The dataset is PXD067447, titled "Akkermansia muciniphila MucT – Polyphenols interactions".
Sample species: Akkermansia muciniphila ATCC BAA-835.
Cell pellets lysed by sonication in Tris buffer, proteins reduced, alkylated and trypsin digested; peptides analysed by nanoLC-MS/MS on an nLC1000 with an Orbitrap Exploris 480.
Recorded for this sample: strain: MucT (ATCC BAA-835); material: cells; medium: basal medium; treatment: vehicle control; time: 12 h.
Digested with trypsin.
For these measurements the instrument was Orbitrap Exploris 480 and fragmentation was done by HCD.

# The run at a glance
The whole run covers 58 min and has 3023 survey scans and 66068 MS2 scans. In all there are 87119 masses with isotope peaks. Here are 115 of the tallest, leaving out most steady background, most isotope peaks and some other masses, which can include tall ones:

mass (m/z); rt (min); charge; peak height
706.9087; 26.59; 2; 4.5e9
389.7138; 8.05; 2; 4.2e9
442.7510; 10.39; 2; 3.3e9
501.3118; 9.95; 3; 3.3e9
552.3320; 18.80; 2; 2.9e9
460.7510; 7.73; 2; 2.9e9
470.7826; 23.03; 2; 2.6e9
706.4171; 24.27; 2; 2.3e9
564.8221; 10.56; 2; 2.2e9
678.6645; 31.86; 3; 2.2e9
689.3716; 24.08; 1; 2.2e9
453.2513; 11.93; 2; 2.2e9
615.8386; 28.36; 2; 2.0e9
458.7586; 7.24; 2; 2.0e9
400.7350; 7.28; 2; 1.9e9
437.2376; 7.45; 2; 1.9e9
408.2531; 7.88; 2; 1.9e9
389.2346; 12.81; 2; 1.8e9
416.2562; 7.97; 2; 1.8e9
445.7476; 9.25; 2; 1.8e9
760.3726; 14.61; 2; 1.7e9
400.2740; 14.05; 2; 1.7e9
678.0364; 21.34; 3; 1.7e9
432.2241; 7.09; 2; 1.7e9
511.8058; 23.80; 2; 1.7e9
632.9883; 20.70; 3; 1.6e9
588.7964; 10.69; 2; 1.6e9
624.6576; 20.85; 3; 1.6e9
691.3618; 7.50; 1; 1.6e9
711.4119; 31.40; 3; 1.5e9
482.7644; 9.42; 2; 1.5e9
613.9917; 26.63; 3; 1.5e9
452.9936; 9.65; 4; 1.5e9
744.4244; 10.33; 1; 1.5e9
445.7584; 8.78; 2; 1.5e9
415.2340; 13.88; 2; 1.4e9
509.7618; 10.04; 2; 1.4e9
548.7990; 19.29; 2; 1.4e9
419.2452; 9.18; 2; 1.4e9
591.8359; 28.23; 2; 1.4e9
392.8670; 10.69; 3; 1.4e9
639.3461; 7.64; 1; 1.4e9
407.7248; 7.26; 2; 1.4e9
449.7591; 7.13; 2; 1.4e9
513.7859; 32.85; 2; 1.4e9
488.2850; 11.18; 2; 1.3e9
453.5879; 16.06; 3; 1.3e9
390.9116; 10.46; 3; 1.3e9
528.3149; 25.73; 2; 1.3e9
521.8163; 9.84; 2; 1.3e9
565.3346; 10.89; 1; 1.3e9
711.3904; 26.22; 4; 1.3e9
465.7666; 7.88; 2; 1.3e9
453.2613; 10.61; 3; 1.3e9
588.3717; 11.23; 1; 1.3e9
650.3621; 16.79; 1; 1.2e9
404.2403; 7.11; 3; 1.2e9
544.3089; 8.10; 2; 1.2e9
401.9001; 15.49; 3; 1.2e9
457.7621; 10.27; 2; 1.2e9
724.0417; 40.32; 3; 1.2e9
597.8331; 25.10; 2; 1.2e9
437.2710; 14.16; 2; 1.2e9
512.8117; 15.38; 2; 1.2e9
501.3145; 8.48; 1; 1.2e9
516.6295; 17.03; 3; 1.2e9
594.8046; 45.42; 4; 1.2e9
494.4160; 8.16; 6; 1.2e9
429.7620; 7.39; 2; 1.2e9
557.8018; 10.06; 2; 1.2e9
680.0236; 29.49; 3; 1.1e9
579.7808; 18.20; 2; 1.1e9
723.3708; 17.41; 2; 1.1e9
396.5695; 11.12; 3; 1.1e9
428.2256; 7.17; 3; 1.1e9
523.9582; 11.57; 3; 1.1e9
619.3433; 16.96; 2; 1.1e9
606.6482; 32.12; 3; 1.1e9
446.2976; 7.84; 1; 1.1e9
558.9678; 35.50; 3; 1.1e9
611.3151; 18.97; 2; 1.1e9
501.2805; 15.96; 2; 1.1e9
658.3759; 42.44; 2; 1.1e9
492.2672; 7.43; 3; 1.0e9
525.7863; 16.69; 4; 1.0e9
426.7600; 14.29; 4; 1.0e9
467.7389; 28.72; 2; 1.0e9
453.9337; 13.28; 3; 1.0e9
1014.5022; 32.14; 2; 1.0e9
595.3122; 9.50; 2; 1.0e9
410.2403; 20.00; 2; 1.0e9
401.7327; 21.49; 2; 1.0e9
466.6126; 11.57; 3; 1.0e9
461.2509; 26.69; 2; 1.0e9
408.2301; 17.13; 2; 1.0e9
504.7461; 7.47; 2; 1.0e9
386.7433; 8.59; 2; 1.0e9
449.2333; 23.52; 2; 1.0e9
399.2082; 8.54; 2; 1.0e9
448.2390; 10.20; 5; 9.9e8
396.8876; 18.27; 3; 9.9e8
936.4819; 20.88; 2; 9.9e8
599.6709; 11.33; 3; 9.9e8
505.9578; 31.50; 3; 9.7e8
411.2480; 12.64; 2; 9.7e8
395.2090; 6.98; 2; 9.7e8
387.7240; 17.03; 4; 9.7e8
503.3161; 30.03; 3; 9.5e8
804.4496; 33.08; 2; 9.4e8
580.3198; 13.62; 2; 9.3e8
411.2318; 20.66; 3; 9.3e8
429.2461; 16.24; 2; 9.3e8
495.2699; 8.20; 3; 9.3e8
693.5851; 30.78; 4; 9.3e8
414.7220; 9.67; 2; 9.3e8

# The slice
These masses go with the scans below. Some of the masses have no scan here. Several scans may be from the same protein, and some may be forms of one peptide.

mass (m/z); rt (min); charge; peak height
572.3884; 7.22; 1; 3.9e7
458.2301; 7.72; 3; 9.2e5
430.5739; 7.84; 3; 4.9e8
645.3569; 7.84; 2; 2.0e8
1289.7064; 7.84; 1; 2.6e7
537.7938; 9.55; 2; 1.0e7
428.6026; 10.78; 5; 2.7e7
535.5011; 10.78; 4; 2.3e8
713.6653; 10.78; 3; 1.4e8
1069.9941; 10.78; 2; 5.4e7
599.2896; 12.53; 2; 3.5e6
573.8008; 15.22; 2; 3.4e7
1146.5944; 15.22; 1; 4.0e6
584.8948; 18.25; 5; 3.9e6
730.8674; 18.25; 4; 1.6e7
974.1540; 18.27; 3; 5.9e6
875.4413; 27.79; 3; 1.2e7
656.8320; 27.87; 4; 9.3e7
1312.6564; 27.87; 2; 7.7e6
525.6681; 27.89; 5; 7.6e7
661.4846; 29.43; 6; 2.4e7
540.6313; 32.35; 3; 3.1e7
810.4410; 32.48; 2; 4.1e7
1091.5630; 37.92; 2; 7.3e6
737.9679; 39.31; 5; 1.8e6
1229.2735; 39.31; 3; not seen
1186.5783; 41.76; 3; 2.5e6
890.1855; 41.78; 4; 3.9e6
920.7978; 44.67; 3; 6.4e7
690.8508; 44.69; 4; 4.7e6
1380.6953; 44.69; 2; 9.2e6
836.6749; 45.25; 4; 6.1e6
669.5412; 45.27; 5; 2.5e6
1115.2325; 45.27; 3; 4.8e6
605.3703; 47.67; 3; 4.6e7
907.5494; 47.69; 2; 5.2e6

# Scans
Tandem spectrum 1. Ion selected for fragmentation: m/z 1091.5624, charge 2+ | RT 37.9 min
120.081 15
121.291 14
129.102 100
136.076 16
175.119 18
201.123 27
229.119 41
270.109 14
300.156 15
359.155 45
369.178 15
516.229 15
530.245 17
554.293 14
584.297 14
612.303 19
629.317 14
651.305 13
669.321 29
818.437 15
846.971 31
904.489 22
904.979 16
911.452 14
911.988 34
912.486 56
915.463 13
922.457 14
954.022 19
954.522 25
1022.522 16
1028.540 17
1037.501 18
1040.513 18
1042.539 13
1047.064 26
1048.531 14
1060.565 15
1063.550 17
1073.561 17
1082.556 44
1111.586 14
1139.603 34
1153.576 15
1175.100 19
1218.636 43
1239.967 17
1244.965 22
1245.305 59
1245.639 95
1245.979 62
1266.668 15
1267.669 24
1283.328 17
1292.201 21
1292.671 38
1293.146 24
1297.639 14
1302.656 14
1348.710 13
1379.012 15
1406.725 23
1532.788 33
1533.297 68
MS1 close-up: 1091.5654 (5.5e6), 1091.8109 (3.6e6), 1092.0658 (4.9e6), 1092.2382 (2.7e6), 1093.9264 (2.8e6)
Proposed sequence: KDDPKMTVLLEEAVNSYTK with an M+1 precursor 0.70
Protein: Tetratricopeptide TPR_2 repeat protein (Amuc_0544, B2UP12), if the peptide is right
Labelled peaks:
- 612.303: y_5
- 911.452: y_8
- 1153.576: y_10
- 1266.668: y_11
- 911.988: y_16++
- 359.155: b_3
- 584.297: b_5
- 915.463: b_8
- 1028.540: b_9
- 129.102: y_1-H2O
- 1348.710: y_12-NH3
- 1082.556: parent-NH3++
- 136.076: imm(Y)
- 912.486: y_16++ isotope
- 1267.669: y_11 isotope

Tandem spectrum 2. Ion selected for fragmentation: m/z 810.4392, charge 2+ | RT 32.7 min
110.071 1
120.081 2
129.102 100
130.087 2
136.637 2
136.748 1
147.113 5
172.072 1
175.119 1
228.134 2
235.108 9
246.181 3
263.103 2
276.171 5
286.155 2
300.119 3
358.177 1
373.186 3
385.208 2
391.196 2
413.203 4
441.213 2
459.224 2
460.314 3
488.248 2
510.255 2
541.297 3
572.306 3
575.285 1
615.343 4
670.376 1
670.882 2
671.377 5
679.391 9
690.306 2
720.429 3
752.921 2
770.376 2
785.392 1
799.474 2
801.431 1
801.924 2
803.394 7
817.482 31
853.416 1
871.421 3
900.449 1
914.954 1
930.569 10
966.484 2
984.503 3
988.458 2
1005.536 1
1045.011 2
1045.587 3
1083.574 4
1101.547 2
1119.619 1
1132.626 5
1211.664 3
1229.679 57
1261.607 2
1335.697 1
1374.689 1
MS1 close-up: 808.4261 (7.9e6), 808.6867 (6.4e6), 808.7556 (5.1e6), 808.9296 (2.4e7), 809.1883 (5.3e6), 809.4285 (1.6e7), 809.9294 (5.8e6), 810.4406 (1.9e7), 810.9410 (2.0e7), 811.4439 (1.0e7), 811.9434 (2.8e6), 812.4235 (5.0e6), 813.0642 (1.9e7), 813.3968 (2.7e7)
Proposed sequence: DFKPSDLPPYTLVK 0.99
Protein: Tetratricopeptide TPR_2 repeat protein (Amuc_0544, B2UP12)
Labelled peaks:
- 147.113: y_1
- 246.181: y_2
- 460.314: y_4
- 720.429: y_6
- 817.482: y_7
- 930.569: y_8
- 1045.587: y_9
- 1132.626: y_10
- 1229.679: y_11
- 615.343: y_11++
- 679.391: y_12++
- 752.921: y_13++
- 263.103: b_2
- 391.196: b_3
- 488.248: b_4
- 575.285: b_5
- 690.306: b_6
- 803.394: b_7
- 900.449: b_8
- 1261.607: b_11
- 1374.689: b_12
- 129.102: y_1-H2O
- 130.087: y_1-NH3
- 799.474: y_7-H2O
- 1211.664: y_11-H2O
- 670.376: y_12-H2O++
- 670.882: y_12-NH3++
- 373.186: b_3-H2O
- 785.392: b_7-H2O
- 235.108: a_2
- 801.431: parent-H2O++
- 801.924: parent-NH3++
- 276.171: internal FK
- 300.119: internal PSD
- 358.177: internal PPY
- 413.203: internal PSDL
- 459.224: internal PPYT
- 510.255: internal PSDLP
- 572.306: internal PPYTL
- 671.377: internal PPYTLV
- 120.081: imm(F)

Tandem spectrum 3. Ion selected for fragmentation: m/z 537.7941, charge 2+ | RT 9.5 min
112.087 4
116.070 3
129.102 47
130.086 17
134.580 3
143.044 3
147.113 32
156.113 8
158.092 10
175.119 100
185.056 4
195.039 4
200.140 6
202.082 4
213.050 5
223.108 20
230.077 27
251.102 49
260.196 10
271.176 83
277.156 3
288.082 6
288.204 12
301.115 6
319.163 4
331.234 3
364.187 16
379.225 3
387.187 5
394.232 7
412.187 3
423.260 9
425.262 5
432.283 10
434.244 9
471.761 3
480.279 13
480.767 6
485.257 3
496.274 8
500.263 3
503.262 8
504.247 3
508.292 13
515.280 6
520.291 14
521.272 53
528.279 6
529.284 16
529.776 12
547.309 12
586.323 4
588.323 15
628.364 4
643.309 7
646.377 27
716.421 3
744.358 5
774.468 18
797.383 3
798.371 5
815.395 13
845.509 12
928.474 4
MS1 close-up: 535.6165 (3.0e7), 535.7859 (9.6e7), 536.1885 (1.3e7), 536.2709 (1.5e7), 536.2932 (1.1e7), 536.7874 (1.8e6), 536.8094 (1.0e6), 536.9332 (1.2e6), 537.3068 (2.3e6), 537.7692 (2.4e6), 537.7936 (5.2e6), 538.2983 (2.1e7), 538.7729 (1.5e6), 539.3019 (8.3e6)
Proposed sequence: DNAKVDTAIK 0.99
Protein: Tetratricopeptide TPR_2 repeat protein (Amuc_0544, B2UP12)
Labelled peaks:
- 147.113: y_1
- 260.196: y_2
- 331.234: y_3
- 432.283: y_4
- 547.309: y_5
- 646.377: y_6
- 774.468: y_7
- 845.509: y_8
- 423.260: y_8++
- 480.279: y_9++
- 230.077: b_2
- 301.115: b_3
- 528.279: b_5
- 643.309: b_6
- 744.358: b_7
- 815.395: b_8
- 928.474: b_9
- 129.102: y_1-H2O
- 130.086: y_1-NH3
- 628.364: y_6-H2O
- 379.225: y_7-NH3++
- 471.761: y_9-NH3++
- 213.050: b_2-NH3
- 412.187: b_4-NH3
- 797.383: b_8-H2O
- 798.371: b_8-NH3
- 202.082: a_2
- 529.284: parent-NH3++
- 387.187: internal VDTA

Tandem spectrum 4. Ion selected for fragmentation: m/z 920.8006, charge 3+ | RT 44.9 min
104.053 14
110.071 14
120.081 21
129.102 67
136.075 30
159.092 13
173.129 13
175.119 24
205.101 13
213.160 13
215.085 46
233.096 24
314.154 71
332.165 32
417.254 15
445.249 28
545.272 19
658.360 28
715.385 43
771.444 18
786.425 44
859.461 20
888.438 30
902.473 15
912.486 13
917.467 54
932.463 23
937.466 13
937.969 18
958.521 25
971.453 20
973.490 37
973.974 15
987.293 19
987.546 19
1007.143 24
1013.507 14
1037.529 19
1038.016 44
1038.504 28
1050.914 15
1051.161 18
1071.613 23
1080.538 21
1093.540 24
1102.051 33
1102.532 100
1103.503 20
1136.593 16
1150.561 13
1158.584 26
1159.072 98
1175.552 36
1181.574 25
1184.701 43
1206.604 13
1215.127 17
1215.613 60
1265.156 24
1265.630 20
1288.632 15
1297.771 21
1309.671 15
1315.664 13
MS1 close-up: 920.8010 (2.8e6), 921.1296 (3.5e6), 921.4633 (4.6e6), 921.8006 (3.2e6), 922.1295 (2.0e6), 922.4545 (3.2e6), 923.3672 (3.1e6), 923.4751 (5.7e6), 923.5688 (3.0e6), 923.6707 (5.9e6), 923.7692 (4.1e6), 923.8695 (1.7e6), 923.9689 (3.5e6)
Proposed sequence: MTVLLEEAVNSYTKTYMAGNQALGR 0.99
Protein: Tetratricopeptide TPR_2 repeat protein (Amuc_0544, B2UP12)
Labelled peaks:
- 175.119: y_1
- 658.360: y_6
- 715.385: y_7
- 786.425: y_8
- 917.467: y_9
- 1080.538: y_10
- 1181.574: y_11
- 1309.671: y_12
- 937.466: y_17++
- 1158.584: y_21++
- 1215.127: y_22++
- 233.096: b_2
- 332.165: b_3
- 445.249: b_4
- 1206.604: y_22-NH3++
- 215.085: b_2-H2O
- 314.154: b_3-H2O
- 205.101: a_2
- 417.254: a_4
- 104.053: imm(M)
- 136.075: imm(Y)
- 937.969: y_17++ isotope

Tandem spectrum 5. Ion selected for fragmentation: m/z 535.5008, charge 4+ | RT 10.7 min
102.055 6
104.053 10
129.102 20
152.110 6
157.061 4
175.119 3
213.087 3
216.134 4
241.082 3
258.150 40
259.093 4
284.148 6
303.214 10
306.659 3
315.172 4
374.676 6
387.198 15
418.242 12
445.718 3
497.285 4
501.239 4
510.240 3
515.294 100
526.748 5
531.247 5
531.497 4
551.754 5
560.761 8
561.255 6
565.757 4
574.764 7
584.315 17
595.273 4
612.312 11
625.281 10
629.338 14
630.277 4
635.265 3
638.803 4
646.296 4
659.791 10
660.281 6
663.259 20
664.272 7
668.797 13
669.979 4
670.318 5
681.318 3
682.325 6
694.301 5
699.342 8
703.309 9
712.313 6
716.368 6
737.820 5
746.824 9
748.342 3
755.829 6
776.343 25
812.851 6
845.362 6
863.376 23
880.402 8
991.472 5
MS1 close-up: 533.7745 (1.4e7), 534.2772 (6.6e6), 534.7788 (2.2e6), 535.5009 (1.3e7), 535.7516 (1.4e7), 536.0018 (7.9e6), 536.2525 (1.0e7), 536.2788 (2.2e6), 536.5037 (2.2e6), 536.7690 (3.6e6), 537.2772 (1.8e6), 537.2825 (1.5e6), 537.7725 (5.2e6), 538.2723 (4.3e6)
Proposed sequence: MMRDELSKEESSSNPDRK 0.99
Protein: Tetratricopeptide TPR_2 repeat protein (Amuc_0544, B2UP12)
Labelled peaks:
- 303.214: y_2
- 152.110: y_2++
- 418.242: y_3
- 515.294: y_4
- 258.150: y_4++
- 629.338: y_5
- 315.172: y_5++
- 716.368: y_6
- 445.718: y_8++
- 510.240: y_9++
- 574.764: y_10++
- 638.803: y_11++
- 682.325: y_12++
- 669.979: y_17+++
- 663.259: b_5
- 776.343: b_6
- 863.376: b_7
- 991.472: b_8
- 560.761: b_9++
- 625.281: b_10++
- 668.797: b_11++
- 712.313: b_12++
- 755.829: b_13++
- 812.851: b_14++
- 129.102: y_1-H2O
- 497.285: y_4-H2O
- 612.312: y_5-NH3
- 306.659: y_5-NH3++
- 699.342: y_6-NH3
- 501.239: y_9-H2O++
- 565.757: y_10-H2O++
- 845.362: b_7-H2O
- 551.754: b_9-H2O++
- 659.791: b_11-H2O++
- 660.281: b_11-NH3++
- 703.309: b_12-H2O++
- 746.824: b_13-H2O++
- 635.265: a_5
- 531.247: parent-NH3++++
- 213.087: internal PD
- 216.134: internal SK
- 241.082: internal EE-H2O
- 259.093: internal EE
- 102.055: imm(E)
- 104.053: imm(M)
- 531.497: parent-NH3++++ isotope
- 670.318: y_17+++ isotope

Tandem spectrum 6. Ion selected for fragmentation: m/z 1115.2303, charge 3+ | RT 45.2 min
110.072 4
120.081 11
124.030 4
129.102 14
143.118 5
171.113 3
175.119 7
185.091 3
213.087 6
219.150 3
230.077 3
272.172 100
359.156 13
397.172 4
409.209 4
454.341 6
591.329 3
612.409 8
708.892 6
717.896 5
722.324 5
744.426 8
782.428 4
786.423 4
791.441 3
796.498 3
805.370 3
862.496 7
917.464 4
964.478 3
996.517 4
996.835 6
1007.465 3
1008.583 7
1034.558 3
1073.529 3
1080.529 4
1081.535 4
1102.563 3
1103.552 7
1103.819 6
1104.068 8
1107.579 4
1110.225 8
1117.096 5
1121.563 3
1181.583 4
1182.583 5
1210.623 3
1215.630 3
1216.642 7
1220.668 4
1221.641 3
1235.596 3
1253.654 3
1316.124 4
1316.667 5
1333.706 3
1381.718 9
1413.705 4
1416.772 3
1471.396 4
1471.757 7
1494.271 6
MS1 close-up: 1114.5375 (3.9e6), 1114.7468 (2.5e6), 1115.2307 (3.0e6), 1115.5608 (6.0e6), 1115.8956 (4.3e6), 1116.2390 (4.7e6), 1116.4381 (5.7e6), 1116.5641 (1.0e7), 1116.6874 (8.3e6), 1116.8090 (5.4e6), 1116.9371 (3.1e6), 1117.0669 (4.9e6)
Compared with scan 4, the neutral mass is about 583.29 Da heavier. The peaks in common include scan 4's y_1, y_8, y_9, y_10 and y_11.
Proposed sequence: KDDPKMTVLLEEAVNSYTKTYMAGNQALGR 0.60
Protein: Tetratricopeptide TPR_2 repeat protein (Amuc_0544, B2UP12), if the peptide is right
Labelled peaks:
- 175.119: y_1
- 786.423: y_8
- 917.464: y_9
- 1080.529: y_10
- 1181.583: y_11
- 359.156: b_3
- 964.478: y_18-NH3++
- 1253.654: b_11-NH3
- 1381.718: b_12-H2O
- 1081.535: y_10 isotope
- 1182.583: y_11 isotope

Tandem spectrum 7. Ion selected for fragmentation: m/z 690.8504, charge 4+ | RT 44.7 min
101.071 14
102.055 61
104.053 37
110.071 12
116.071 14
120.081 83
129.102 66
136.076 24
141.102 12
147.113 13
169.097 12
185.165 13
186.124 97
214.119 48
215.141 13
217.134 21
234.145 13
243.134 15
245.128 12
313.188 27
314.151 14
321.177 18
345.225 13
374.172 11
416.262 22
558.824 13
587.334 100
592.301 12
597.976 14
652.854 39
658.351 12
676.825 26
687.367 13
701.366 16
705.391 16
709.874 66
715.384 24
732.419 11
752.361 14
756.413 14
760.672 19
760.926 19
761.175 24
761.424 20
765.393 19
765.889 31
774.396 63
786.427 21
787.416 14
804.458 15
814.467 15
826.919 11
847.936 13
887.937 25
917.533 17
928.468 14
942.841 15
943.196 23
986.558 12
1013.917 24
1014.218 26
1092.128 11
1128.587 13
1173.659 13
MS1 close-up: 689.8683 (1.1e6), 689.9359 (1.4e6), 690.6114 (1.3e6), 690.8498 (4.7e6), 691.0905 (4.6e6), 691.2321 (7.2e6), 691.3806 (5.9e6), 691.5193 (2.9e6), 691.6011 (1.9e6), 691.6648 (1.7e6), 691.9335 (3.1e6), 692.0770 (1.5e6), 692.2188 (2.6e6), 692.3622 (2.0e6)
Same neutral mass as scan 4, at another charge and at about the same time. The peaks in common include scan 4's y_6, y_7 and y_8.
Proposed sequence: MTVLLEEAVNSYTKTYMAGNQALGR 0.90
Protein: Tetratricopeptide TPR_2 repeat protein (Amuc_0544, B2UP12)
Labelled peaks:
- 345.225: y_3
- 416.262: y_4
- 658.351: y_6
- 715.384: y_7
- 786.427: y_8
- 887.937: y_16++
- 592.301: y_16+++
- 687.367: b_6
- 321.177: y_6-NH3++
- 928.468: y_17-H2O++
- 314.151: b_3-H2O
- 101.071: imm(Q)
- 102.055: imm(E)
- 104.053: imm(M)
- 136.076: imm(Y)

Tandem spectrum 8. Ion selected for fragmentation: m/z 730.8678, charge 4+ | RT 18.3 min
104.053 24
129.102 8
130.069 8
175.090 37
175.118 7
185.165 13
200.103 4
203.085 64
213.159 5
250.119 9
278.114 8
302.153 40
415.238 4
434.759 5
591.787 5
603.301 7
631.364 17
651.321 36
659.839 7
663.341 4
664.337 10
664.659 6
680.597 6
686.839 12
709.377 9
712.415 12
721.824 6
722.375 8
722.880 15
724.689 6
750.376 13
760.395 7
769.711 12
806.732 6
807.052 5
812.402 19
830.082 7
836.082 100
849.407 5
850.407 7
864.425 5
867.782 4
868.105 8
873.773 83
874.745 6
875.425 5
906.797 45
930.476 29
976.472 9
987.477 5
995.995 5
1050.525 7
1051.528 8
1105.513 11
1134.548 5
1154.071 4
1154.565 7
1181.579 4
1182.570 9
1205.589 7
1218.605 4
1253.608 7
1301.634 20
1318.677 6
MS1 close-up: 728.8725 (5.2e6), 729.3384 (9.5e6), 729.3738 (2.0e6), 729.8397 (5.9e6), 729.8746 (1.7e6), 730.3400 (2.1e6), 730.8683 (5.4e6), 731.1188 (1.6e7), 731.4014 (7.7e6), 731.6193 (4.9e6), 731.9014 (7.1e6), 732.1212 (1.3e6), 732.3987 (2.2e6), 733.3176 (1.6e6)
Proposed sequence: MAVIAQTQERYEKAPVETDEQRAEK 0.99
Protein: Tetratricopeptide TPR_2 repeat protein (Amuc_0544, B2UP12)
Labelled peaks:
- 760.395: y_6
- 875.425: y_7
- 976.472: y_8
- 1105.513: y_9
- 1301.634: y_11
- 651.321: y_11++
- 686.839: y_12++
- 1154.071: y_19++
- 769.711: y_19+++
- 812.402: y_20+++
- 1253.608: y_21++
- 836.082: y_21+++
- 873.773: y_22+++
- 906.797: y_23+++
- 930.476: y_24+++
- 203.085: b_2
- 302.153: b_3
- 415.238: b_4
- 806.732: b_21+++
- 129.102: y_1-H2O
- 130.069: y_2-NH3++
- 175.090: a_2
- 185.165: internal VI-CO
- 200.103: internal AQ
- 213.159: internal VI
- 104.053: imm(M)
- 1154.565: y_19++ isotope

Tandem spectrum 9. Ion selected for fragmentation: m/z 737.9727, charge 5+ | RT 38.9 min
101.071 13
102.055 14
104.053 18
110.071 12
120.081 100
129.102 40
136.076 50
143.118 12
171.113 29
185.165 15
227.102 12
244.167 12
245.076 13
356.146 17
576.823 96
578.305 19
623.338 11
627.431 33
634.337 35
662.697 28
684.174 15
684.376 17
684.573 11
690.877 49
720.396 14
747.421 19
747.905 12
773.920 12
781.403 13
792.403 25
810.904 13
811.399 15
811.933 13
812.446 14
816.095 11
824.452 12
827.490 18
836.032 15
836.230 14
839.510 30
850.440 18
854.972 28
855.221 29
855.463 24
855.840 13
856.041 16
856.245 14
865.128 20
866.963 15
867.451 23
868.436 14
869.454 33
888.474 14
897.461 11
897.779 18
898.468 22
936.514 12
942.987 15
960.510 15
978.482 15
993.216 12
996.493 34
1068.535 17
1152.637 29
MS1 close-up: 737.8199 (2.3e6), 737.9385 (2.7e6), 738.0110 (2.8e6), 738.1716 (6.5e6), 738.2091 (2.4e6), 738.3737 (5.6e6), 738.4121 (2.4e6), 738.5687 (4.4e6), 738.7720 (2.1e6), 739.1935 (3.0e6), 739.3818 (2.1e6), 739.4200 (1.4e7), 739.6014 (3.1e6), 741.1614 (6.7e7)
Proposed sequence: LGMHLAGTSQPEESISYFDEILDPSEPDPVRKK 0.90
Protein: Tetratricopeptide TPR_2 repeat protein (Amuc_0544, B2UP12)
Labelled peaks:
- 627.431: y_5
- 839.510: y_7
- 1152.637: y_10
- 576.823: y_10++
- 634.337: y_11++
- 690.877: y_12++
- 747.421: y_13++
- 869.454: y_15++
- 942.987: y_16++
- 171.113: b_2
- 623.338: b_6
- 781.403: b_8
- 868.436: b_9
- 996.493: b_10
- 129.102: y_1-H2O
- 978.482: b_10-H2O
- 143.118: a_2
- 227.102: internal PE
- 245.076: internal DE
- 356.146: internal PEE
- 101.071: imm(Q)
- 102.055: imm(E)
- 104.053: imm(M)
- 110.071: imm(H)
- 120.081: imm(F)
- 136.076: imm(Y)

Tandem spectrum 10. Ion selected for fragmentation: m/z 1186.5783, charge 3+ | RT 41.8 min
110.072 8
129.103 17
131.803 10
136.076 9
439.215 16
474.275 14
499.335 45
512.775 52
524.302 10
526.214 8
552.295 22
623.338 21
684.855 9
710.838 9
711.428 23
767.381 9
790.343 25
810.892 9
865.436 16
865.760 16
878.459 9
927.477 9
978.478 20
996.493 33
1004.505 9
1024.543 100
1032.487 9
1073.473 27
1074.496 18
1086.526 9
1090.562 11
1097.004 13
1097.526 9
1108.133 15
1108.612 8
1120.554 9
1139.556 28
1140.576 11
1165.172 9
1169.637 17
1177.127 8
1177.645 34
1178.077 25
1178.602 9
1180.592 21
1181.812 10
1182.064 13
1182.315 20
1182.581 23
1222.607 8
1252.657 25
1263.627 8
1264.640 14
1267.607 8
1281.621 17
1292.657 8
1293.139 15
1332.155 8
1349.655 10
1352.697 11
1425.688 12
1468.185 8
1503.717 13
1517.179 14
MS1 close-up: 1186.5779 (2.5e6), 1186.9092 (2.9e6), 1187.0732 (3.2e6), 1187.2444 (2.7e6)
Against scan 9, this peptide measures about 128.11 Da lighter. Recurring here: scan 9's b_6 and b_10. Shifted by that mass, divided by the ion's charge: that scan's y_10 to 1024.543 (y_9 here), y_10++ to 512.775 (y_9++ here).
Proposed sequence: LGMHLAGTSQPEESISYFDEILDPSEPDPVRK 0.90
Protein: Tetratricopeptide TPR_2 repeat protein (Amuc_0544, B2UP12)
Labelled peaks:
- 499.335: y_4
- 711.428: y_6
- 927.477: y_8
- 1024.543: y_9
- 512.775: y_9++
- 1139.556: y_10
- 1252.657: y_11
- 1281.621: y_22++
- 1468.185: y_26++
- 1503.717: y_27++
- 439.215: b_4
- 552.295: b_5
- 623.338: b_6
- 996.493: b_10
- 1222.607: b_12
- 1032.487: b_19++
- 1097.004: b_20++
- 1267.607: b_23++
- 129.103: y_1-H2O
- 978.478: b_10-H2O
- 710.838: b_14-H2O++
- 767.381: b_15-H2O++
- 810.892: b_16-H2O++
- 524.302: a_5
- 1180.592: parent-H2O+++
- 526.214: internal PSEPD
- 110.072: imm(H)
- 136.076: imm(Y)

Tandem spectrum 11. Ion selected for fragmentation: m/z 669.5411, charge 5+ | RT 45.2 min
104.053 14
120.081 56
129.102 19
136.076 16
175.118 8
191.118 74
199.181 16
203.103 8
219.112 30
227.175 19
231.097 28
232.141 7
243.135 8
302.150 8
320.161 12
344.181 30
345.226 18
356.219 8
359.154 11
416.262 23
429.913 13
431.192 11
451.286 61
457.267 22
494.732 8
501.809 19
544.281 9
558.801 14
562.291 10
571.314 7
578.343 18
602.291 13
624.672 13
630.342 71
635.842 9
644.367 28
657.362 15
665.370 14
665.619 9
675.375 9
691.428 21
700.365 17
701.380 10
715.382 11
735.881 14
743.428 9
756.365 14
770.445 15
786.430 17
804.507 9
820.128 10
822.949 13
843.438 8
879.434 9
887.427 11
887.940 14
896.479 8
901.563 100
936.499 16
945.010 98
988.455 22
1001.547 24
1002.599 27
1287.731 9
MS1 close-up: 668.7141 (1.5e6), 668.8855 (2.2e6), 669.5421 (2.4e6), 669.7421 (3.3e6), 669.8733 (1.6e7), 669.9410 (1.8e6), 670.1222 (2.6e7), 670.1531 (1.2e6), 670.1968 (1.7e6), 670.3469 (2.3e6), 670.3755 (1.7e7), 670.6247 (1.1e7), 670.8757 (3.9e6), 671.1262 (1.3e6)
Relative to scan 4, this peptide measures about 583.29 Da heavier. The peaks in common include that scan's y_1, y_7 and y_8.
Proposed sequence: KDDPKMTVLLEEAVNSYTKTYMAGNQALGR 0.90
Protein: Tetratricopeptide TPR_2 repeat protein (Amuc_0544, B2UP12)
Labelled peaks:
- 175.118: y_1
- 232.141: y_2
- 345.226: y_3
- 416.262: y_4
- 715.382: y_7
- 786.430: y_8
- 887.940: y_16++
- 843.438: y_23+++
- 359.154: b_3
- 571.314: b_10++
- 635.842: b_11++
- 700.365: b_12++
- 735.881: b_13++
- 879.434: y_16-NH3++
- 104.053: imm(M)
- 136.076: imm(Y)
Likely also present: AFTELLLPFKDNPGMTPLLQFKR [z=4] - b_2 219.112, b_3 320.161, b_5 562.291, y_4 578.343, b_6 675.375, y_5 691.428, y_6 804.507, y_7 901.563, y_11 1287.731

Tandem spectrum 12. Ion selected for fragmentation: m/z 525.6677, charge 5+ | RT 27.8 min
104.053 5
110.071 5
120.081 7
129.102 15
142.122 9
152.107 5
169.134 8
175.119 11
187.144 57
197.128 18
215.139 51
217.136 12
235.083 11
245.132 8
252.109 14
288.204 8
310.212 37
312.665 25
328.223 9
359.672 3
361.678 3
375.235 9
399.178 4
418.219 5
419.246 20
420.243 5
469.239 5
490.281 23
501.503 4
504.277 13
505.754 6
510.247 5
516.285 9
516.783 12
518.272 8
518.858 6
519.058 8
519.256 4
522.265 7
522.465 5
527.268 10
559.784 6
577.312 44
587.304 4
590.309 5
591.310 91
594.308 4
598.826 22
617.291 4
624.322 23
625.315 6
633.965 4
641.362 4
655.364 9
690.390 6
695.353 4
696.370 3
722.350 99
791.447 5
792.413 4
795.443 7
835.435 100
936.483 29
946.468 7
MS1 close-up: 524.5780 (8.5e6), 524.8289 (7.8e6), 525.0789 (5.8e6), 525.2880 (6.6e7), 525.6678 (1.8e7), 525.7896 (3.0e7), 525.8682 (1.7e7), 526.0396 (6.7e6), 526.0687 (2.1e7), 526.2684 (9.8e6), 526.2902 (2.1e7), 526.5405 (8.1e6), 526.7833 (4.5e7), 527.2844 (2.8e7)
Proposed sequence: NHFYRFPGVDNDKDKTLSAMLR 0.99
Protein: Tetratricopeptide TPR_2 repeat protein (Amuc_0544, B2UP12)
Labelled peaks:
- 175.119: y_1
- 288.204: y_2
- 419.246: y_3
- 490.281: y_4
- 577.312: y_5
- 690.390: y_6
- 791.447: y_7
- 696.370: y_12++
- 587.304: y_16+++
- 252.109: b_2
- 399.178: b_3
- 359.672: b_5++
- 510.247: b_8++
- 559.784: b_9++
- 617.291: b_10++
- 235.083: b_2-NH3
- 522.265: parent-NH3^5
- 104.053: imm(M)
- 110.071: imm(H)
- 120.081: imm(F)
- 522.465: parent-NH3^5 isotope
Likely also present: LTLMSESLR [z=2] - b_2 215.139, b_3 328.223, y_3 375.235, y_4 504.277, y_5 591.310, y_6 722.350, y_7 835.435, y_8 936.483

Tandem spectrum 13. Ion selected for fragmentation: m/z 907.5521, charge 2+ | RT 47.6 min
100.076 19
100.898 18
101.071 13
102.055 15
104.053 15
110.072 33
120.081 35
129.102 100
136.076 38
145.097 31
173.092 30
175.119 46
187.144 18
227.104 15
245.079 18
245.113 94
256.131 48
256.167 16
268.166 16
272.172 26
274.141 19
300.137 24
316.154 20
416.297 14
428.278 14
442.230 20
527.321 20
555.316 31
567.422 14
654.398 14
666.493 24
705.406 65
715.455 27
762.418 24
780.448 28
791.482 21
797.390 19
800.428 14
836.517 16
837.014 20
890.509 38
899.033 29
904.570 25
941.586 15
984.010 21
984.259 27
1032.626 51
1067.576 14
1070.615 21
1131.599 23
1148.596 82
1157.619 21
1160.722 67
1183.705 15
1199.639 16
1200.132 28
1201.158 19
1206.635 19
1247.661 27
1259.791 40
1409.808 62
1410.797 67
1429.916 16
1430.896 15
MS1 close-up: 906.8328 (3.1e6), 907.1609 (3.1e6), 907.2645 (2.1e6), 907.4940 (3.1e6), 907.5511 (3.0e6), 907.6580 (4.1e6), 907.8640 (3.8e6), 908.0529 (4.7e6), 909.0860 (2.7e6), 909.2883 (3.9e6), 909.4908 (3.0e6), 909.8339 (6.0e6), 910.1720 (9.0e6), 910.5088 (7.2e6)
Proposed sequence: AALEGLVKQLFVELKR 0.99
Protein: Tetratricopeptide TPR_2 repeat protein (Amuc_0544, B2UP12)
Labelled peaks:
- 175.119: y_1
- 416.297: y_3
- 791.482: y_6
- 904.570: y_7
- 1032.626: y_8
- 1160.722: y_9
- 1259.791: y_10
- 1429.916: y_12
- 715.455: y_12++
- 836.517: y_14++
- 256.167: b_3
- 442.230: b_5
- 555.316: b_6
- 527.321: a_6
- 899.033: parent-NH3++
- 101.071: imm(Q)
- 102.055: imm(E)
- 120.081: imm(F)
- 837.014: y_14++ isotope

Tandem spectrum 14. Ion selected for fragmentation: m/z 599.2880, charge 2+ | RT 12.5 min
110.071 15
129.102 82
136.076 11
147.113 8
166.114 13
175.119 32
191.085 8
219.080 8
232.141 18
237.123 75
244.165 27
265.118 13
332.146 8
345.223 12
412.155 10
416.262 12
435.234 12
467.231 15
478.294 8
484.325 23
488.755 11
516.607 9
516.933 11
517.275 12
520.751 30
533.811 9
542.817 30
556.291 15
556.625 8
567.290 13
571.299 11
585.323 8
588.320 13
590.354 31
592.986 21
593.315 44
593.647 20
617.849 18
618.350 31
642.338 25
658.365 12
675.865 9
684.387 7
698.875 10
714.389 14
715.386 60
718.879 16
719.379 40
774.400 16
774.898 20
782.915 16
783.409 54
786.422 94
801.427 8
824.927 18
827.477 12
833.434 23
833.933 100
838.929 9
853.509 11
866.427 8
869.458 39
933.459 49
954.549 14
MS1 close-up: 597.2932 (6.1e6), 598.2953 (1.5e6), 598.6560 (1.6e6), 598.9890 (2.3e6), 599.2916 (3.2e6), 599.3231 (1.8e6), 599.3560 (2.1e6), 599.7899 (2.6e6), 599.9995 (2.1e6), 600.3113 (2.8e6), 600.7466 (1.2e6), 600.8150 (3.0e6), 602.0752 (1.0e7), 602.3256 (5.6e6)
Compared with scan 7, the neutral mass is about 1562.81 Da lighter. Shared peaks include that scan's y_3, y_4, y_6, y_7 and y_8.
Proposed sequence: TYM[+15.9949]AGNQALGR 0.99
Protein: Tetratricopeptide TPR_2 repeat protein (Amuc_0544, B2UP12)
Labelled peaks:
- 175.119: y_1
- 232.141: y_2
- 345.223: y_3
- 416.262: y_4
- 658.365: y_6
- 715.386: y_7
- 786.422: y_8
- 933.459: y_9
- 467.231: y_9++
- 265.118: b_2
- 412.155: b_3
- 869.458: y_9-CH4SO
- 435.234: y_9-CH4SO++
- 237.123: a_2
- 567.290: parent-CH4SO++
- 136.076: imm(Y)

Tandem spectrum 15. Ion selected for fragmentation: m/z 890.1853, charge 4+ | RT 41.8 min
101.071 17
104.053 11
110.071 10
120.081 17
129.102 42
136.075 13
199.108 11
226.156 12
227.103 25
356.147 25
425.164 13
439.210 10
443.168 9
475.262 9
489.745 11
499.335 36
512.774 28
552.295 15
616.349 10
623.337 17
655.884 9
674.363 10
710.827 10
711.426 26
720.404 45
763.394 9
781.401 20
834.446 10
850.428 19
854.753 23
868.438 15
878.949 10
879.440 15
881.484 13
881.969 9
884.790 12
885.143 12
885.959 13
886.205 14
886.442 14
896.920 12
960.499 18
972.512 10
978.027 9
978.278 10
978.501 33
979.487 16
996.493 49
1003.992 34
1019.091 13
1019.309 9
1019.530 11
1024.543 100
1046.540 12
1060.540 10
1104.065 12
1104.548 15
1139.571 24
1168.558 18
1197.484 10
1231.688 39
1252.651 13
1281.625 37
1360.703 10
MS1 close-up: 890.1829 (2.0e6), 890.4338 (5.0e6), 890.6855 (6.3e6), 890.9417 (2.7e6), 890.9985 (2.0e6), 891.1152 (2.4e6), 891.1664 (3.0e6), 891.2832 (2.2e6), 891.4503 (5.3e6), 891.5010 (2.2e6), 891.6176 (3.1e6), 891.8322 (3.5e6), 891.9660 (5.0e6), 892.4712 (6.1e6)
The same neutral mass as scan 10, at another charge and at about the same time. Recurring here: scan 10's b_10, y_4, y_6, y_9, y_9++, y_10, y_11 and y_22++.
Proposed sequence: LGMHLAGTSQPEESISYFDEILDPSEPDPVRK 0.99
Protein: Tetratricopeptide TPR_2 repeat protein (Amuc_0544, B2UP12)
Labelled peaks:
- 499.335: y_4
- 711.426: y_6
- 1024.543: y_9
- 512.774: y_9++
- 1139.571: y_10
- 1252.651: y_11
- 878.949: y_15++
- 1003.992: y_17++
- 1060.540: y_18++
- 1104.065: y_19++
- 1168.558: y_20++
- 1281.625: y_22++
- 854.753: y_22+++
- 439.210: b_4
- 552.295: b_5
- 623.337: b_6
- 781.401: b_8
- 868.438: b_9
- 996.493: b_10
- 129.102: y_1-H2O
- 674.363: y_12-H2O++
- 763.394: b_8-H2O
- 850.428: b_9-H2O
- 978.501: b_10-H2O
- 489.745: b_10-H2O++
- 710.827: b_14-H2O++
- 199.108: internal PE-CO
- 227.103: internal PE
- 356.147: internal PEE
- 101.071: imm(Q)
- 104.053: imm(M)
- 110.071: imm(H)
- 120.081: imm(F)
- 136.075: imm(Y)

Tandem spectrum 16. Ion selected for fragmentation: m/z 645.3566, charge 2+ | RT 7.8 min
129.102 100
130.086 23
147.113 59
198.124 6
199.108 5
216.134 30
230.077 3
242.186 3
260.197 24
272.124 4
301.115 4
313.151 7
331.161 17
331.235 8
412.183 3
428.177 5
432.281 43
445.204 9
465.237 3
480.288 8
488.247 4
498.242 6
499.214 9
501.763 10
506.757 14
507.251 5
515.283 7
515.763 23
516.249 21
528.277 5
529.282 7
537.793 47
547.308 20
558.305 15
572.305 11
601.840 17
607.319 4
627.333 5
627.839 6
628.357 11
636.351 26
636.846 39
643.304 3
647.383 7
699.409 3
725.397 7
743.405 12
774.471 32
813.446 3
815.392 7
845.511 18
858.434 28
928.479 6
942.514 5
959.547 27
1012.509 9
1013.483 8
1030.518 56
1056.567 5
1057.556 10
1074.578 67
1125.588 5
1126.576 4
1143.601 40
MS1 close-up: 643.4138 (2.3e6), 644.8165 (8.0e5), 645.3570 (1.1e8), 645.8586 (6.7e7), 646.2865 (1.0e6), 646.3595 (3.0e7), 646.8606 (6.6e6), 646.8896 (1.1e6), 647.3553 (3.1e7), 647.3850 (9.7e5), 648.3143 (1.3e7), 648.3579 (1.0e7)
Against scan 3, the neutral mass is about 215.12 Da heavier. The peaks in common include that scan's y_1, y_2, y_3, y_4, y_5, y_7 and y_8. Shifted by that mass: that scan's b_2 to 445.204 (b_4 here), b_5 to 743.405 (b_7 here), b_6 to 858.434 (b_8 here), b_8 to 1030.518 (b_10 here), b_9 to 1143.601 (b_11 here).
Proposed sequence: SKDNAKVDTAIK 0.99
Protein: Tetratricopeptide TPR_2 repeat protein (Amuc_0544, B2UP12)
Labelled peaks:
- 147.113: y_1
- 260.197: y_2
- 331.235: y_3
- 432.281: y_4
- 547.308: y_5
- 774.471: y_7
- 845.511: y_8
- 959.547: y_9
- 1074.578: y_10
- 537.793: y_10++
- 601.840: y_11++
- 216.134: b_2
- 331.161: b_3
- 445.204: b_4
- 743.405: b_7
- 858.434: b_8
- 1030.518: b_10
- 515.763: b_10++
- 1143.601: b_11
- 572.305: b_11++
- 129.102: y_1-H2O
- 130.086: y_1-NH3
- 242.186: y_2-H2O
- 1056.567: y_10-H2O
- 1057.556: y_10-NH3
- 529.282: y_10-NH3++
- 198.124: b_2-H2O
- 199.108: b_2-NH3
- 313.151: b_3-H2O
- 428.177: b_4-NH3
- 499.214: b_5-NH3
- 725.397: b_7-H2O
- 1012.509: b_10-H2O
- 1013.483: b_10-NH3
- 506.757: b_10-H2O++
- 507.251: b_10-NH3++
- 1125.588: b_11-H2O
- 1126.576: b_11-NH3
- 636.351: parent-H2O++
- 636.846: parent-NH3++
- 230.077: internal DN
- 301.115: internal DNA

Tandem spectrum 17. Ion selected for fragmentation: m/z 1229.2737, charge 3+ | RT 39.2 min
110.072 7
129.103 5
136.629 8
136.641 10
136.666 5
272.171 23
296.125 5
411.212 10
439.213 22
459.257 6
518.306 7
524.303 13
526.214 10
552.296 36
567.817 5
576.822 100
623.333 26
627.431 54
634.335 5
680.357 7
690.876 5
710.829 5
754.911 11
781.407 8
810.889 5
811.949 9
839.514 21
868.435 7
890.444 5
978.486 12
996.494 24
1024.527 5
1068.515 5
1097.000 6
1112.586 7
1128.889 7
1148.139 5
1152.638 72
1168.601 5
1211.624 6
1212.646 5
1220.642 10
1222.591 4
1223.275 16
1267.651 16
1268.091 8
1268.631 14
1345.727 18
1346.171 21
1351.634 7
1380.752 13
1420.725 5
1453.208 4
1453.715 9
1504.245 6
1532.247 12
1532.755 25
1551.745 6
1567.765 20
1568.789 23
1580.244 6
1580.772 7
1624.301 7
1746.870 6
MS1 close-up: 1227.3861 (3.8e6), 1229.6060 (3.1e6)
Same neutral mass as scan 9, in a different charge state and at about the same time. Recurring here: that scan's b_9, b_10, y_5, y_7, y_10, y_10++, y_11++ and y_12++.
Proposed sequence: LGMHLAGTSQPEESISYFDEILDPSEPDPVRKK 0.99
Protein: Tetratricopeptide TPR_2 repeat protein (Amuc_0544, B2UP12)
Labelled peaks:
- 627.431: y_5
- 839.514: y_7
- 1152.638: y_10
- 576.822: y_10++
- 1267.651: y_11
- 634.335: y_11++
- 1380.752: y_12
- 690.876: y_12++
- 811.949: y_14++
- 1024.527: y_17++
- 1453.208: y_25++
- 1532.247: y_27++
- 1567.765: y_28++
- 1624.301: y_29++
- 1128.889: y_30+++
- 439.213: b_4
- 552.296: b_5
- 623.333: b_6
- 680.357: b_7
- 781.407: b_8
- 868.435: b_9
- 996.494: b_10
- 1222.591: b_12
- 1351.634: b_13
- 1551.745: b_15
- 1097.000: b_20++
- 129.103: y_1-H2O
- 567.817: y_10-H2O++
- 978.486: b_10-H2O
- 710.829: b_14-H2O++
- 810.889: b_16-H2O++
- 524.303: a_5
- 1223.275: parent-H2O+++
- 526.214: internal PSEPD
- 110.072: imm(H)
- 1453.715: y_25++ isotope
- 1532.755: y_27++ isotope

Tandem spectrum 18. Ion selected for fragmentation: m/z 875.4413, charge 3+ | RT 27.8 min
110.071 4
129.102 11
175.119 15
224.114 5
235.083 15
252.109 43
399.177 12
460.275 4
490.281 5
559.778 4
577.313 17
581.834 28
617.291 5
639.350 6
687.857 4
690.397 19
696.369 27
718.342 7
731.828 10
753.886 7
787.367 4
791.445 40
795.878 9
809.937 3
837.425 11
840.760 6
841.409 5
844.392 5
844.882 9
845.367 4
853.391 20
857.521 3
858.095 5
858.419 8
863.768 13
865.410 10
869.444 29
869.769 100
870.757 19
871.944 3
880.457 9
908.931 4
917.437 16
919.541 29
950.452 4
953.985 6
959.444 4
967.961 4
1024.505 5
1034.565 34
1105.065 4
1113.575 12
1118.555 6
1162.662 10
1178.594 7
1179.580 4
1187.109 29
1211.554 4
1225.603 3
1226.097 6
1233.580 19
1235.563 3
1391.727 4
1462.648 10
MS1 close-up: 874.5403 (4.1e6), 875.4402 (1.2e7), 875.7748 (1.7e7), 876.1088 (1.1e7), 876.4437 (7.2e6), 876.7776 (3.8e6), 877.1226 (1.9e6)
The same neutral mass as scan 12, in a different charge state and at about the same time. Recurring here: that scan's b_9++, b_10++, y_1, y_4, y_5, y_6, y_7 and y_12++.
Proposed sequence: NHFYRFPGVDNDKDKTLSAMLR 0.99
Protein: Tetratricopeptide TPR_2 repeat protein (Amuc_0544, B2UP12)
Labelled peaks:
- 175.119: y_1
- 490.281: y_4
- 577.313: y_5
- 690.397: y_6
- 791.445: y_7
- 919.541: y_8
- 460.275: y_8++
- 1034.565: y_9
- 1162.662: y_10
- 581.834: y_10++
- 639.350: y_11++
- 1391.727: y_12
- 696.369: y_12++
- 753.886: y_13++
- 880.457: y_16++
- 953.985: y_17++
- 1113.575: y_19++
- 1187.109: y_20++
- 837.425: y_21+++
- 252.109: b_2
- 399.177: b_3
- 718.342: b_5
- 865.410: b_6
- 1118.555: b_9
- 559.778: b_9++
- 1233.580: b_10
- 617.291: b_10++
- 1462.648: b_12
- 731.828: b_12++
- 795.878: b_13++
- 853.391: b_14++
- 917.437: b_15++
- 967.961: b_16++
- 1024.505: b_17++
- 1225.603: b_21++
- 687.857: y_12-NH3++
- 871.944: y_16-NH3++
- 1105.065: y_19-NH3++
- 1178.594: y_20-NH3++
- 235.083: b_2-NH3
- 787.367: b_13-NH3++
- 844.392: b_14-H2O++
- 844.882: b_14-NH3++
- 908.931: b_15-NH3++
- 959.444: b_16-NH3++
- 224.114: a_2
- 869.444: parent-H2O+++
- 869.769: parent-NH3+++
- 110.071: imm(H)
- 1226.097: b_21++ isotope

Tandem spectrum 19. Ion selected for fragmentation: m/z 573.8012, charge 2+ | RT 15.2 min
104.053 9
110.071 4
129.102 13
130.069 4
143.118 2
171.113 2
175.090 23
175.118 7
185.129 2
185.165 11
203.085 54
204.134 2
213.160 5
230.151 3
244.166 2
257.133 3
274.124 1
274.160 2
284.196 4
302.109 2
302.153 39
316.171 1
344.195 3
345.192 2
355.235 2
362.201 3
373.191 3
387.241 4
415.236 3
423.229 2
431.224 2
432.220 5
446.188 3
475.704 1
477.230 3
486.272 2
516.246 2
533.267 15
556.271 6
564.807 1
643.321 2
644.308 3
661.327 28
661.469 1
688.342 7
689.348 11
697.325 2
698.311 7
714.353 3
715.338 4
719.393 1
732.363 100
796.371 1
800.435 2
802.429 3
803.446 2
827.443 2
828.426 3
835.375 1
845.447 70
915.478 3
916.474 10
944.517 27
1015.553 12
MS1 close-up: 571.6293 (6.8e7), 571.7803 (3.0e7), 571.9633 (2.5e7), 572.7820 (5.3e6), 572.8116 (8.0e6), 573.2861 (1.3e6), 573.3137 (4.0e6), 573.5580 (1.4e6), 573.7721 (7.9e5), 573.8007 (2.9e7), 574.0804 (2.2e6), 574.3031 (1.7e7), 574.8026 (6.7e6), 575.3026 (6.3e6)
Relative to scan 8, the neutral mass is about 1773.85 Da lighter. Shared peaks include scan 8's b_2, b_3 and b_4.
Proposed sequence: MAVIAQTQER 0.99
Protein: Tetratricopeptide TPR_2 repeat protein (Amuc_0544, B2UP12)
Labelled peaks:
- 175.118: y_1
- 432.220: y_3
- 533.267: y_4
- 661.327: y_5
- 732.363: y_6
- 845.447: y_7
- 423.229: y_7++
- 944.517: y_8
- 1015.553: y_9
- 203.085: b_2
- 302.153: b_3
- 415.236: b_4
- 486.272: b_5
- 516.246: y_4-NH3
- 643.321: y_5-H2O
- 714.353: y_6-H2O
- 715.338: y_6-NH3
- 827.443: y_7-H2O
- 828.426: y_7-NH3
- 175.090: a_2
- 274.160: a_3
- 387.241: a_4
- 143.118: internal AV-CO
- 171.113: internal AV
- 185.129: internal IA
- 185.165: internal VI-CO
- 213.160: internal VI
- 284.196: internal AVI
- 355.235: internal AVIA
- 104.053: imm(M)

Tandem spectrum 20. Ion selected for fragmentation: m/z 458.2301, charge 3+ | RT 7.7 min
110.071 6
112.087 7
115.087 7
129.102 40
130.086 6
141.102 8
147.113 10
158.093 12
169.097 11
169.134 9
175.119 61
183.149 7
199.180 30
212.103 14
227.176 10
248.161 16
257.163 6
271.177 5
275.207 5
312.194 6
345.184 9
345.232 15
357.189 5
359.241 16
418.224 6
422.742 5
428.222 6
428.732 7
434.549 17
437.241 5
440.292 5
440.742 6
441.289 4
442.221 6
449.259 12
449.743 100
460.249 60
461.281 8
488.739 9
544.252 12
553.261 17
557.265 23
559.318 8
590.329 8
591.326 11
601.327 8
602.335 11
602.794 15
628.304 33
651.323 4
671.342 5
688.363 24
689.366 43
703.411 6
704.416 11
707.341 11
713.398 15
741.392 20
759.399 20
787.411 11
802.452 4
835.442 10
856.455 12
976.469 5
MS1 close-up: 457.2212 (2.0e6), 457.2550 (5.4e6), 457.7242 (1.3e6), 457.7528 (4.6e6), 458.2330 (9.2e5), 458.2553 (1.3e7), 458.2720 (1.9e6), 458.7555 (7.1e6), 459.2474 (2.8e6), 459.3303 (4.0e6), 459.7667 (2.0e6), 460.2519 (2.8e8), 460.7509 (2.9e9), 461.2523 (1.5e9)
Proposed sequence: APVETDEQRAEK 0.90
Protein: Tetratricopeptide TPR_2 repeat protein (Amuc_0544, B2UP12)
Labelled peaks:
- 147.113: y_1
- 976.469: y_8
- 488.739: y_8++
- 553.261: y_9++
- 602.794: y_10++
- 651.323: y_11++
- 434.549: y_11+++
- 169.097: b_2
- 129.102: y_1-H2O
- 130.086: y_1-NH3
- 544.252: y_9-H2O++
- 141.102: a_2
- 112.087: imm(R-NH3)

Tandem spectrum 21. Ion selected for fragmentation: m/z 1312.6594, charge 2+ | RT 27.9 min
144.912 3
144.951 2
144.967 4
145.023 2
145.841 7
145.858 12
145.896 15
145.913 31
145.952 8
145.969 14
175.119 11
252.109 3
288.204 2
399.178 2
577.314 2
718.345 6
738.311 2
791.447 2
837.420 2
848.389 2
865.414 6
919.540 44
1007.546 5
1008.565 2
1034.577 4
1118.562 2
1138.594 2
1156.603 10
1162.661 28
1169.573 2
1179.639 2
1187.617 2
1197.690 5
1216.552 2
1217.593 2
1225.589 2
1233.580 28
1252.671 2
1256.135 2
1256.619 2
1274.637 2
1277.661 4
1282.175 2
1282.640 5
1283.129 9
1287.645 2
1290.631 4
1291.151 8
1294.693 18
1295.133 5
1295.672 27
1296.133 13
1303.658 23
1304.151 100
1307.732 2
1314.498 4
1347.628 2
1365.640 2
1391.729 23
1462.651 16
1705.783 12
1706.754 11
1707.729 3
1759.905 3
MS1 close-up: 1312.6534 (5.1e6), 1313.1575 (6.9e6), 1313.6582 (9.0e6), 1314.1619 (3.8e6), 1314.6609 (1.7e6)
Same neutral mass as scan 12, at another charge and at about the same time. Recurring here: scan 12's b_2, b_3, y_1, y_2, y_5 and y_7.
Proposed sequence: NHFYRFPGVDNDKDKTLSAMLR 0.99
Protein: Tetratricopeptide TPR_2 repeat protein (Amuc_0544, B2UP12)
Labelled peaks:
- 175.119: y_1
- 288.204: y_2
- 577.314: y_5
- 791.447: y_7
- 919.540: y_8
- 1034.577: y_9
- 1162.661: y_10
- 1391.729: y_12
- 1759.905: y_16
- 252.109: b_2
- 399.178: b_3
- 718.345: b_5
- 865.414: b_6
- 1118.562: b_9
- 1233.580: b_10
- 1347.628: b_11
- 1462.651: b_12
- 1705.783: b_14
- 1225.589: b_21++
- 848.389: b_6-NH3
- 1216.552: b_10-NH3
- 837.420: a_6
- 1303.658: parent-H2O++
- 1304.151: parent-NH3++

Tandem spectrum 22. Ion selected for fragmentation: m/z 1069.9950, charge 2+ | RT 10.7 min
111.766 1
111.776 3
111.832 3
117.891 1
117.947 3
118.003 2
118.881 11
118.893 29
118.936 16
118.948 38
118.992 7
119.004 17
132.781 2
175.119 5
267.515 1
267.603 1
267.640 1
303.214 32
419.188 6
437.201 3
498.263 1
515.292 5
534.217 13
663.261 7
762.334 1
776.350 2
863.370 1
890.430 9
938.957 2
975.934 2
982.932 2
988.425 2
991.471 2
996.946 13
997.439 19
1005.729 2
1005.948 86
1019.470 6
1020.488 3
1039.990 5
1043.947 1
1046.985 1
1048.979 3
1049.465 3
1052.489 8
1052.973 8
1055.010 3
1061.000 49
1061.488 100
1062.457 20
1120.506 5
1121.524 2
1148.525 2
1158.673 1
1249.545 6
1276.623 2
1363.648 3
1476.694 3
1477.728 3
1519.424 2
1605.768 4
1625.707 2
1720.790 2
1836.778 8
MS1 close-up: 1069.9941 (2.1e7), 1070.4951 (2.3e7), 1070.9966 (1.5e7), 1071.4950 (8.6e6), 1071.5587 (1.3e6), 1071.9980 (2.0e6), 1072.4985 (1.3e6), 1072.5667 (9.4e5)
Same neutral mass as scan 5, in a different charge state and at about the same time. The peaks in common include scan 5's b_5, b_6, b_7, b_8, y_2 and y_4.
Proposed sequence: MMRDELSKEESSSNPDRK 0.99
Protein: Tetratricopeptide TPR_2 repeat protein (Amuc_0544, B2UP12)
Labelled peaks:
- 303.214: y_2
- 515.292: y_4
- 890.430: y_8
- 1019.470: y_9
- 1148.525: y_10
- 1276.623: y_11
- 1363.648: y_12
- 1605.768: y_14
- 1720.790: y_15
- 938.957: y_16++
- 419.188: b_3
- 534.217: b_4
- 663.261: b_5
- 776.350: b_6
- 863.370: b_7
- 991.471: b_8
- 1120.506: b_9
- 1249.545: b_10
- 1836.778: b_16
- 996.946: b_17++
- 498.263: y_4-NH3
- 988.425: b_17-NH3++
- 1061.000: parent-H2O++
- 1061.488: parent-NH3++
- 997.439: b_17++ isotope

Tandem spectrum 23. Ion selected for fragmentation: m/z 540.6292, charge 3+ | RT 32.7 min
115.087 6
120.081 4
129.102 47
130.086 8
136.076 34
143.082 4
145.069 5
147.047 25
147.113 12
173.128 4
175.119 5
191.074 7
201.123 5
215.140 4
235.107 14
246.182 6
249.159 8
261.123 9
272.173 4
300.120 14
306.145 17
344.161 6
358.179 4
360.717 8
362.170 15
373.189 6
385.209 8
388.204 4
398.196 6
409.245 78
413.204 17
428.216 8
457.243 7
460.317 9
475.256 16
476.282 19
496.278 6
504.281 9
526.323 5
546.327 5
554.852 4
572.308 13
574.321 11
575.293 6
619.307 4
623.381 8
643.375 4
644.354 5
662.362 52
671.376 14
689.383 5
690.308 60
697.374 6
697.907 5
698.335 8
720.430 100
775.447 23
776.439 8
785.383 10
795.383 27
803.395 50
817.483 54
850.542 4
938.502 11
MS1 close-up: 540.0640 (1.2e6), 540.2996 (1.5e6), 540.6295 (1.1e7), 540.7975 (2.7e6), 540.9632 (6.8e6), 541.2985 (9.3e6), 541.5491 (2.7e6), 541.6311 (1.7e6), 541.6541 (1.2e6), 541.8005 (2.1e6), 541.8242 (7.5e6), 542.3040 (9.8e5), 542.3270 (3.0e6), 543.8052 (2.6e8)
Same neutral mass as scan 2, at another charge and at about the same time. Recurring here: that scan's b_6, b_7, y_1, y_2, y_4, y_6 and y_7.
Proposed sequence: DFKPSDLPPYTLVK 0.99
Protein: Tetratricopeptide TPR_2 repeat protein (Amuc_0544, B2UP12)
Labelled peaks:
- 147.113: y_1
- 246.182: y_2
- 460.317: y_4
- 623.381: y_5
- 720.430: y_6
- 360.717: y_6++
- 817.483: y_7
- 409.245: y_7++
- 690.308: b_6
- 803.395: b_7
- 129.102: y_1-H2O
- 130.086: y_1-NH3
- 373.189: b_3-H2O
- 785.383: b_7-H2O
- 235.107: a_2
- 215.140: internal TL
- 261.123: internal PY
- 300.120: internal PSD
- 344.161: internal PYT-H2O
- 358.179: internal PPY
- 362.170: internal PYT
- 413.204: internal PSDL
- 428.216: internal KPSD
- 475.256: internal PYTL
- 572.308: internal PPYTL
- 574.321: internal PYTLV
- 671.376: internal PPYTLV
- 120.081: imm(F)
- 136.076: imm(Y)

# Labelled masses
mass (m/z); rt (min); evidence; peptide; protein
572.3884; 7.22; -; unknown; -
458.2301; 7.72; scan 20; APVETDEQRAEK; Tetratricopeptide TPR_2 repeat protein (B2UP12)
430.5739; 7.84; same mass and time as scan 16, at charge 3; SKDNAKVDTAIK; Tetratricopeptide TPR_2 repeat protein (B2UP12)
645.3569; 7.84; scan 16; SKDNAKVDTAIK; Tetratricopeptide TPR_2 repeat protein (B2UP12)
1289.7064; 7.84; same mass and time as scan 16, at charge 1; SKDNAKVDTAIK; Tetratricopeptide TPR_2 repeat protein (B2UP12)
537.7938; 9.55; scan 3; DNAKVDTAIK; Tetratricopeptide TPR_2 repeat protein (B2UP12)
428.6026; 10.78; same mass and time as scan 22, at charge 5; MMRDELSKEESSSNPDRK; Tetratricopeptide TPR_2 repeat protein (B2UP12)
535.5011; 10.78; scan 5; MMRDELSKEESSSNPDRK; Tetratricopeptide TPR_2 repeat protein (B2UP12)
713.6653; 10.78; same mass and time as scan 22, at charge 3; MMRDELSKEESSSNPDRK; Tetratricopeptide TPR_2 repeat protein (B2UP12)
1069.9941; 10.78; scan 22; MMRDELSKEESSSNPDRK; Tetratricopeptide TPR_2 repeat protein (B2UP12)
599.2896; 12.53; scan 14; TYM[+15.9949]AGNQALGR; Tetratricopeptide TPR_2 repeat protein (B2UP12)
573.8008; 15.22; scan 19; MAVIAQTQER; Tetratricopeptide TPR_2 repeat protein (B2UP12)
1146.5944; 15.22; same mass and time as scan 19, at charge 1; MAVIAQTQER; Tetratricopeptide TPR_2 repeat protein (B2UP12)
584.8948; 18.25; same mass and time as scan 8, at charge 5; MAVIAQTQERYEKAPVETDEQRAEK; Tetratricopeptide TPR_2 repeat protein (B2UP12)
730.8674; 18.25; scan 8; MAVIAQTQERYEKAPVETDEQRAEK; Tetratricopeptide TPR_2 repeat protein (B2UP12)
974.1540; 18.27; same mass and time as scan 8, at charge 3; MAVIAQTQERYEKAPVETDEQRAEK; Tetratricopeptide TPR_2 repeat protein (B2UP12)
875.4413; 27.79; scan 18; NHFYRFPGVDNDKDKTLSAMLR; Tetratricopeptide TPR_2 repeat protein (B2UP12)
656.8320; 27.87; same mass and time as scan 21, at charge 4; NHFYRFPGVDNDKDKTLSAMLR; Tetratricopeptide TPR_2 repeat protein (B2UP12)
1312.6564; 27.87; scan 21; NHFYRFPGVDNDKDKTLSAMLR; Tetratricopeptide TPR_2 repeat protein (B2UP12)
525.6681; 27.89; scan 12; NHFYRFPGVDNDKDKTLSAMLR; Tetratricopeptide TPR_2 repeat protein (B2UP12)
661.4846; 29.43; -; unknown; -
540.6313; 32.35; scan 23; DFKPSDLPPYTLVK; Tetratricopeptide TPR_2 repeat protein (B2UP12)
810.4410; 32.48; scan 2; DFKPSDLPPYTLVK; Tetratricopeptide TPR_2 repeat protein (B2UP12)
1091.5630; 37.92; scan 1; KDDPKMTVLLEEAVNSYTK with an M+1 precursor (uncertain); Tetratricopeptide TPR_2 repeat protein (B2UP12), if the peptide is right
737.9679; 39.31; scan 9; LGMHLAGTSQPEESISYFDEILDPSEPDPVRKK; Tetratricopeptide TPR_2 repeat protein (B2UP12)
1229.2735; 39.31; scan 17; LGMHLAGTSQPEESISYFDEILDPSEPDPVRKK; Tetratricopeptide TPR_2 repeat protein (B2UP12)
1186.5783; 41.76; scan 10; LGMHLAGTSQPEESISYFDEILDPSEPDPVRK; Tetratricopeptide TPR_2 repeat protein (B2UP12)
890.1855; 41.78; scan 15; LGMHLAGTSQPEESISYFDEILDPSEPDPVRK; Tetratricopeptide TPR_2 repeat protein (B2UP12)
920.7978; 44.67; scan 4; MTVLLEEAVNSYTKTYMAGNQALGR; Tetratricopeptide TPR_2 repeat protein (B2UP12)
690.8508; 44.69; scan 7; MTVLLEEAVNSYTKTYMAGNQALGR; Tetratricopeptide TPR_2 repeat protein (B2UP12)
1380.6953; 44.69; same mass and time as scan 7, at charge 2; MTVLLEEAVNSYTKTYMAGNQALGR; Tetratricopeptide TPR_2 repeat protein (B2UP12)
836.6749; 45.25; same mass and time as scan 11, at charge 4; KDDPKMTVLLEEAVNSYTKTYMAGNQALGR; Tetratricopeptide TPR_2 repeat protein (B2UP12)
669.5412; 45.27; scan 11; KDDPKMTVLLEEAVNSYTKTYMAGNQALGR; Tetratricopeptide TPR_2 repeat protein (B2UP12)
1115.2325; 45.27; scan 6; KDDPKMTVLLEEAVNSYTKTYMAGNQALGR (uncertain); Tetratricopeptide TPR_2 repeat protein (B2UP12), if the peptide is right
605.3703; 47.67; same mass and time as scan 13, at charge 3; AALEGLVKQLFVELKR; Tetratricopeptide TPR_2 repeat protein (B2UP12)
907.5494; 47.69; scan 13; AALEGLVKQLFVELKR; Tetratricopeptide TPR_2 repeat protein (B2UP12)

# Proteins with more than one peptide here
- Scans 2, 3, 4, 5, 7, 8, 9, 10, 11, 12, 13, 14, 15, 16, 17, 18, 19, 20, 21, 22 and 23: 14 peptides of Tetratricopeptide TPR_2 repeat protein (Amuc_0544, B2UP12). These scans cover residues 704-733, 742-851 and 875-904 of its 1077 residues. Scans 1 and 6 may belong here too.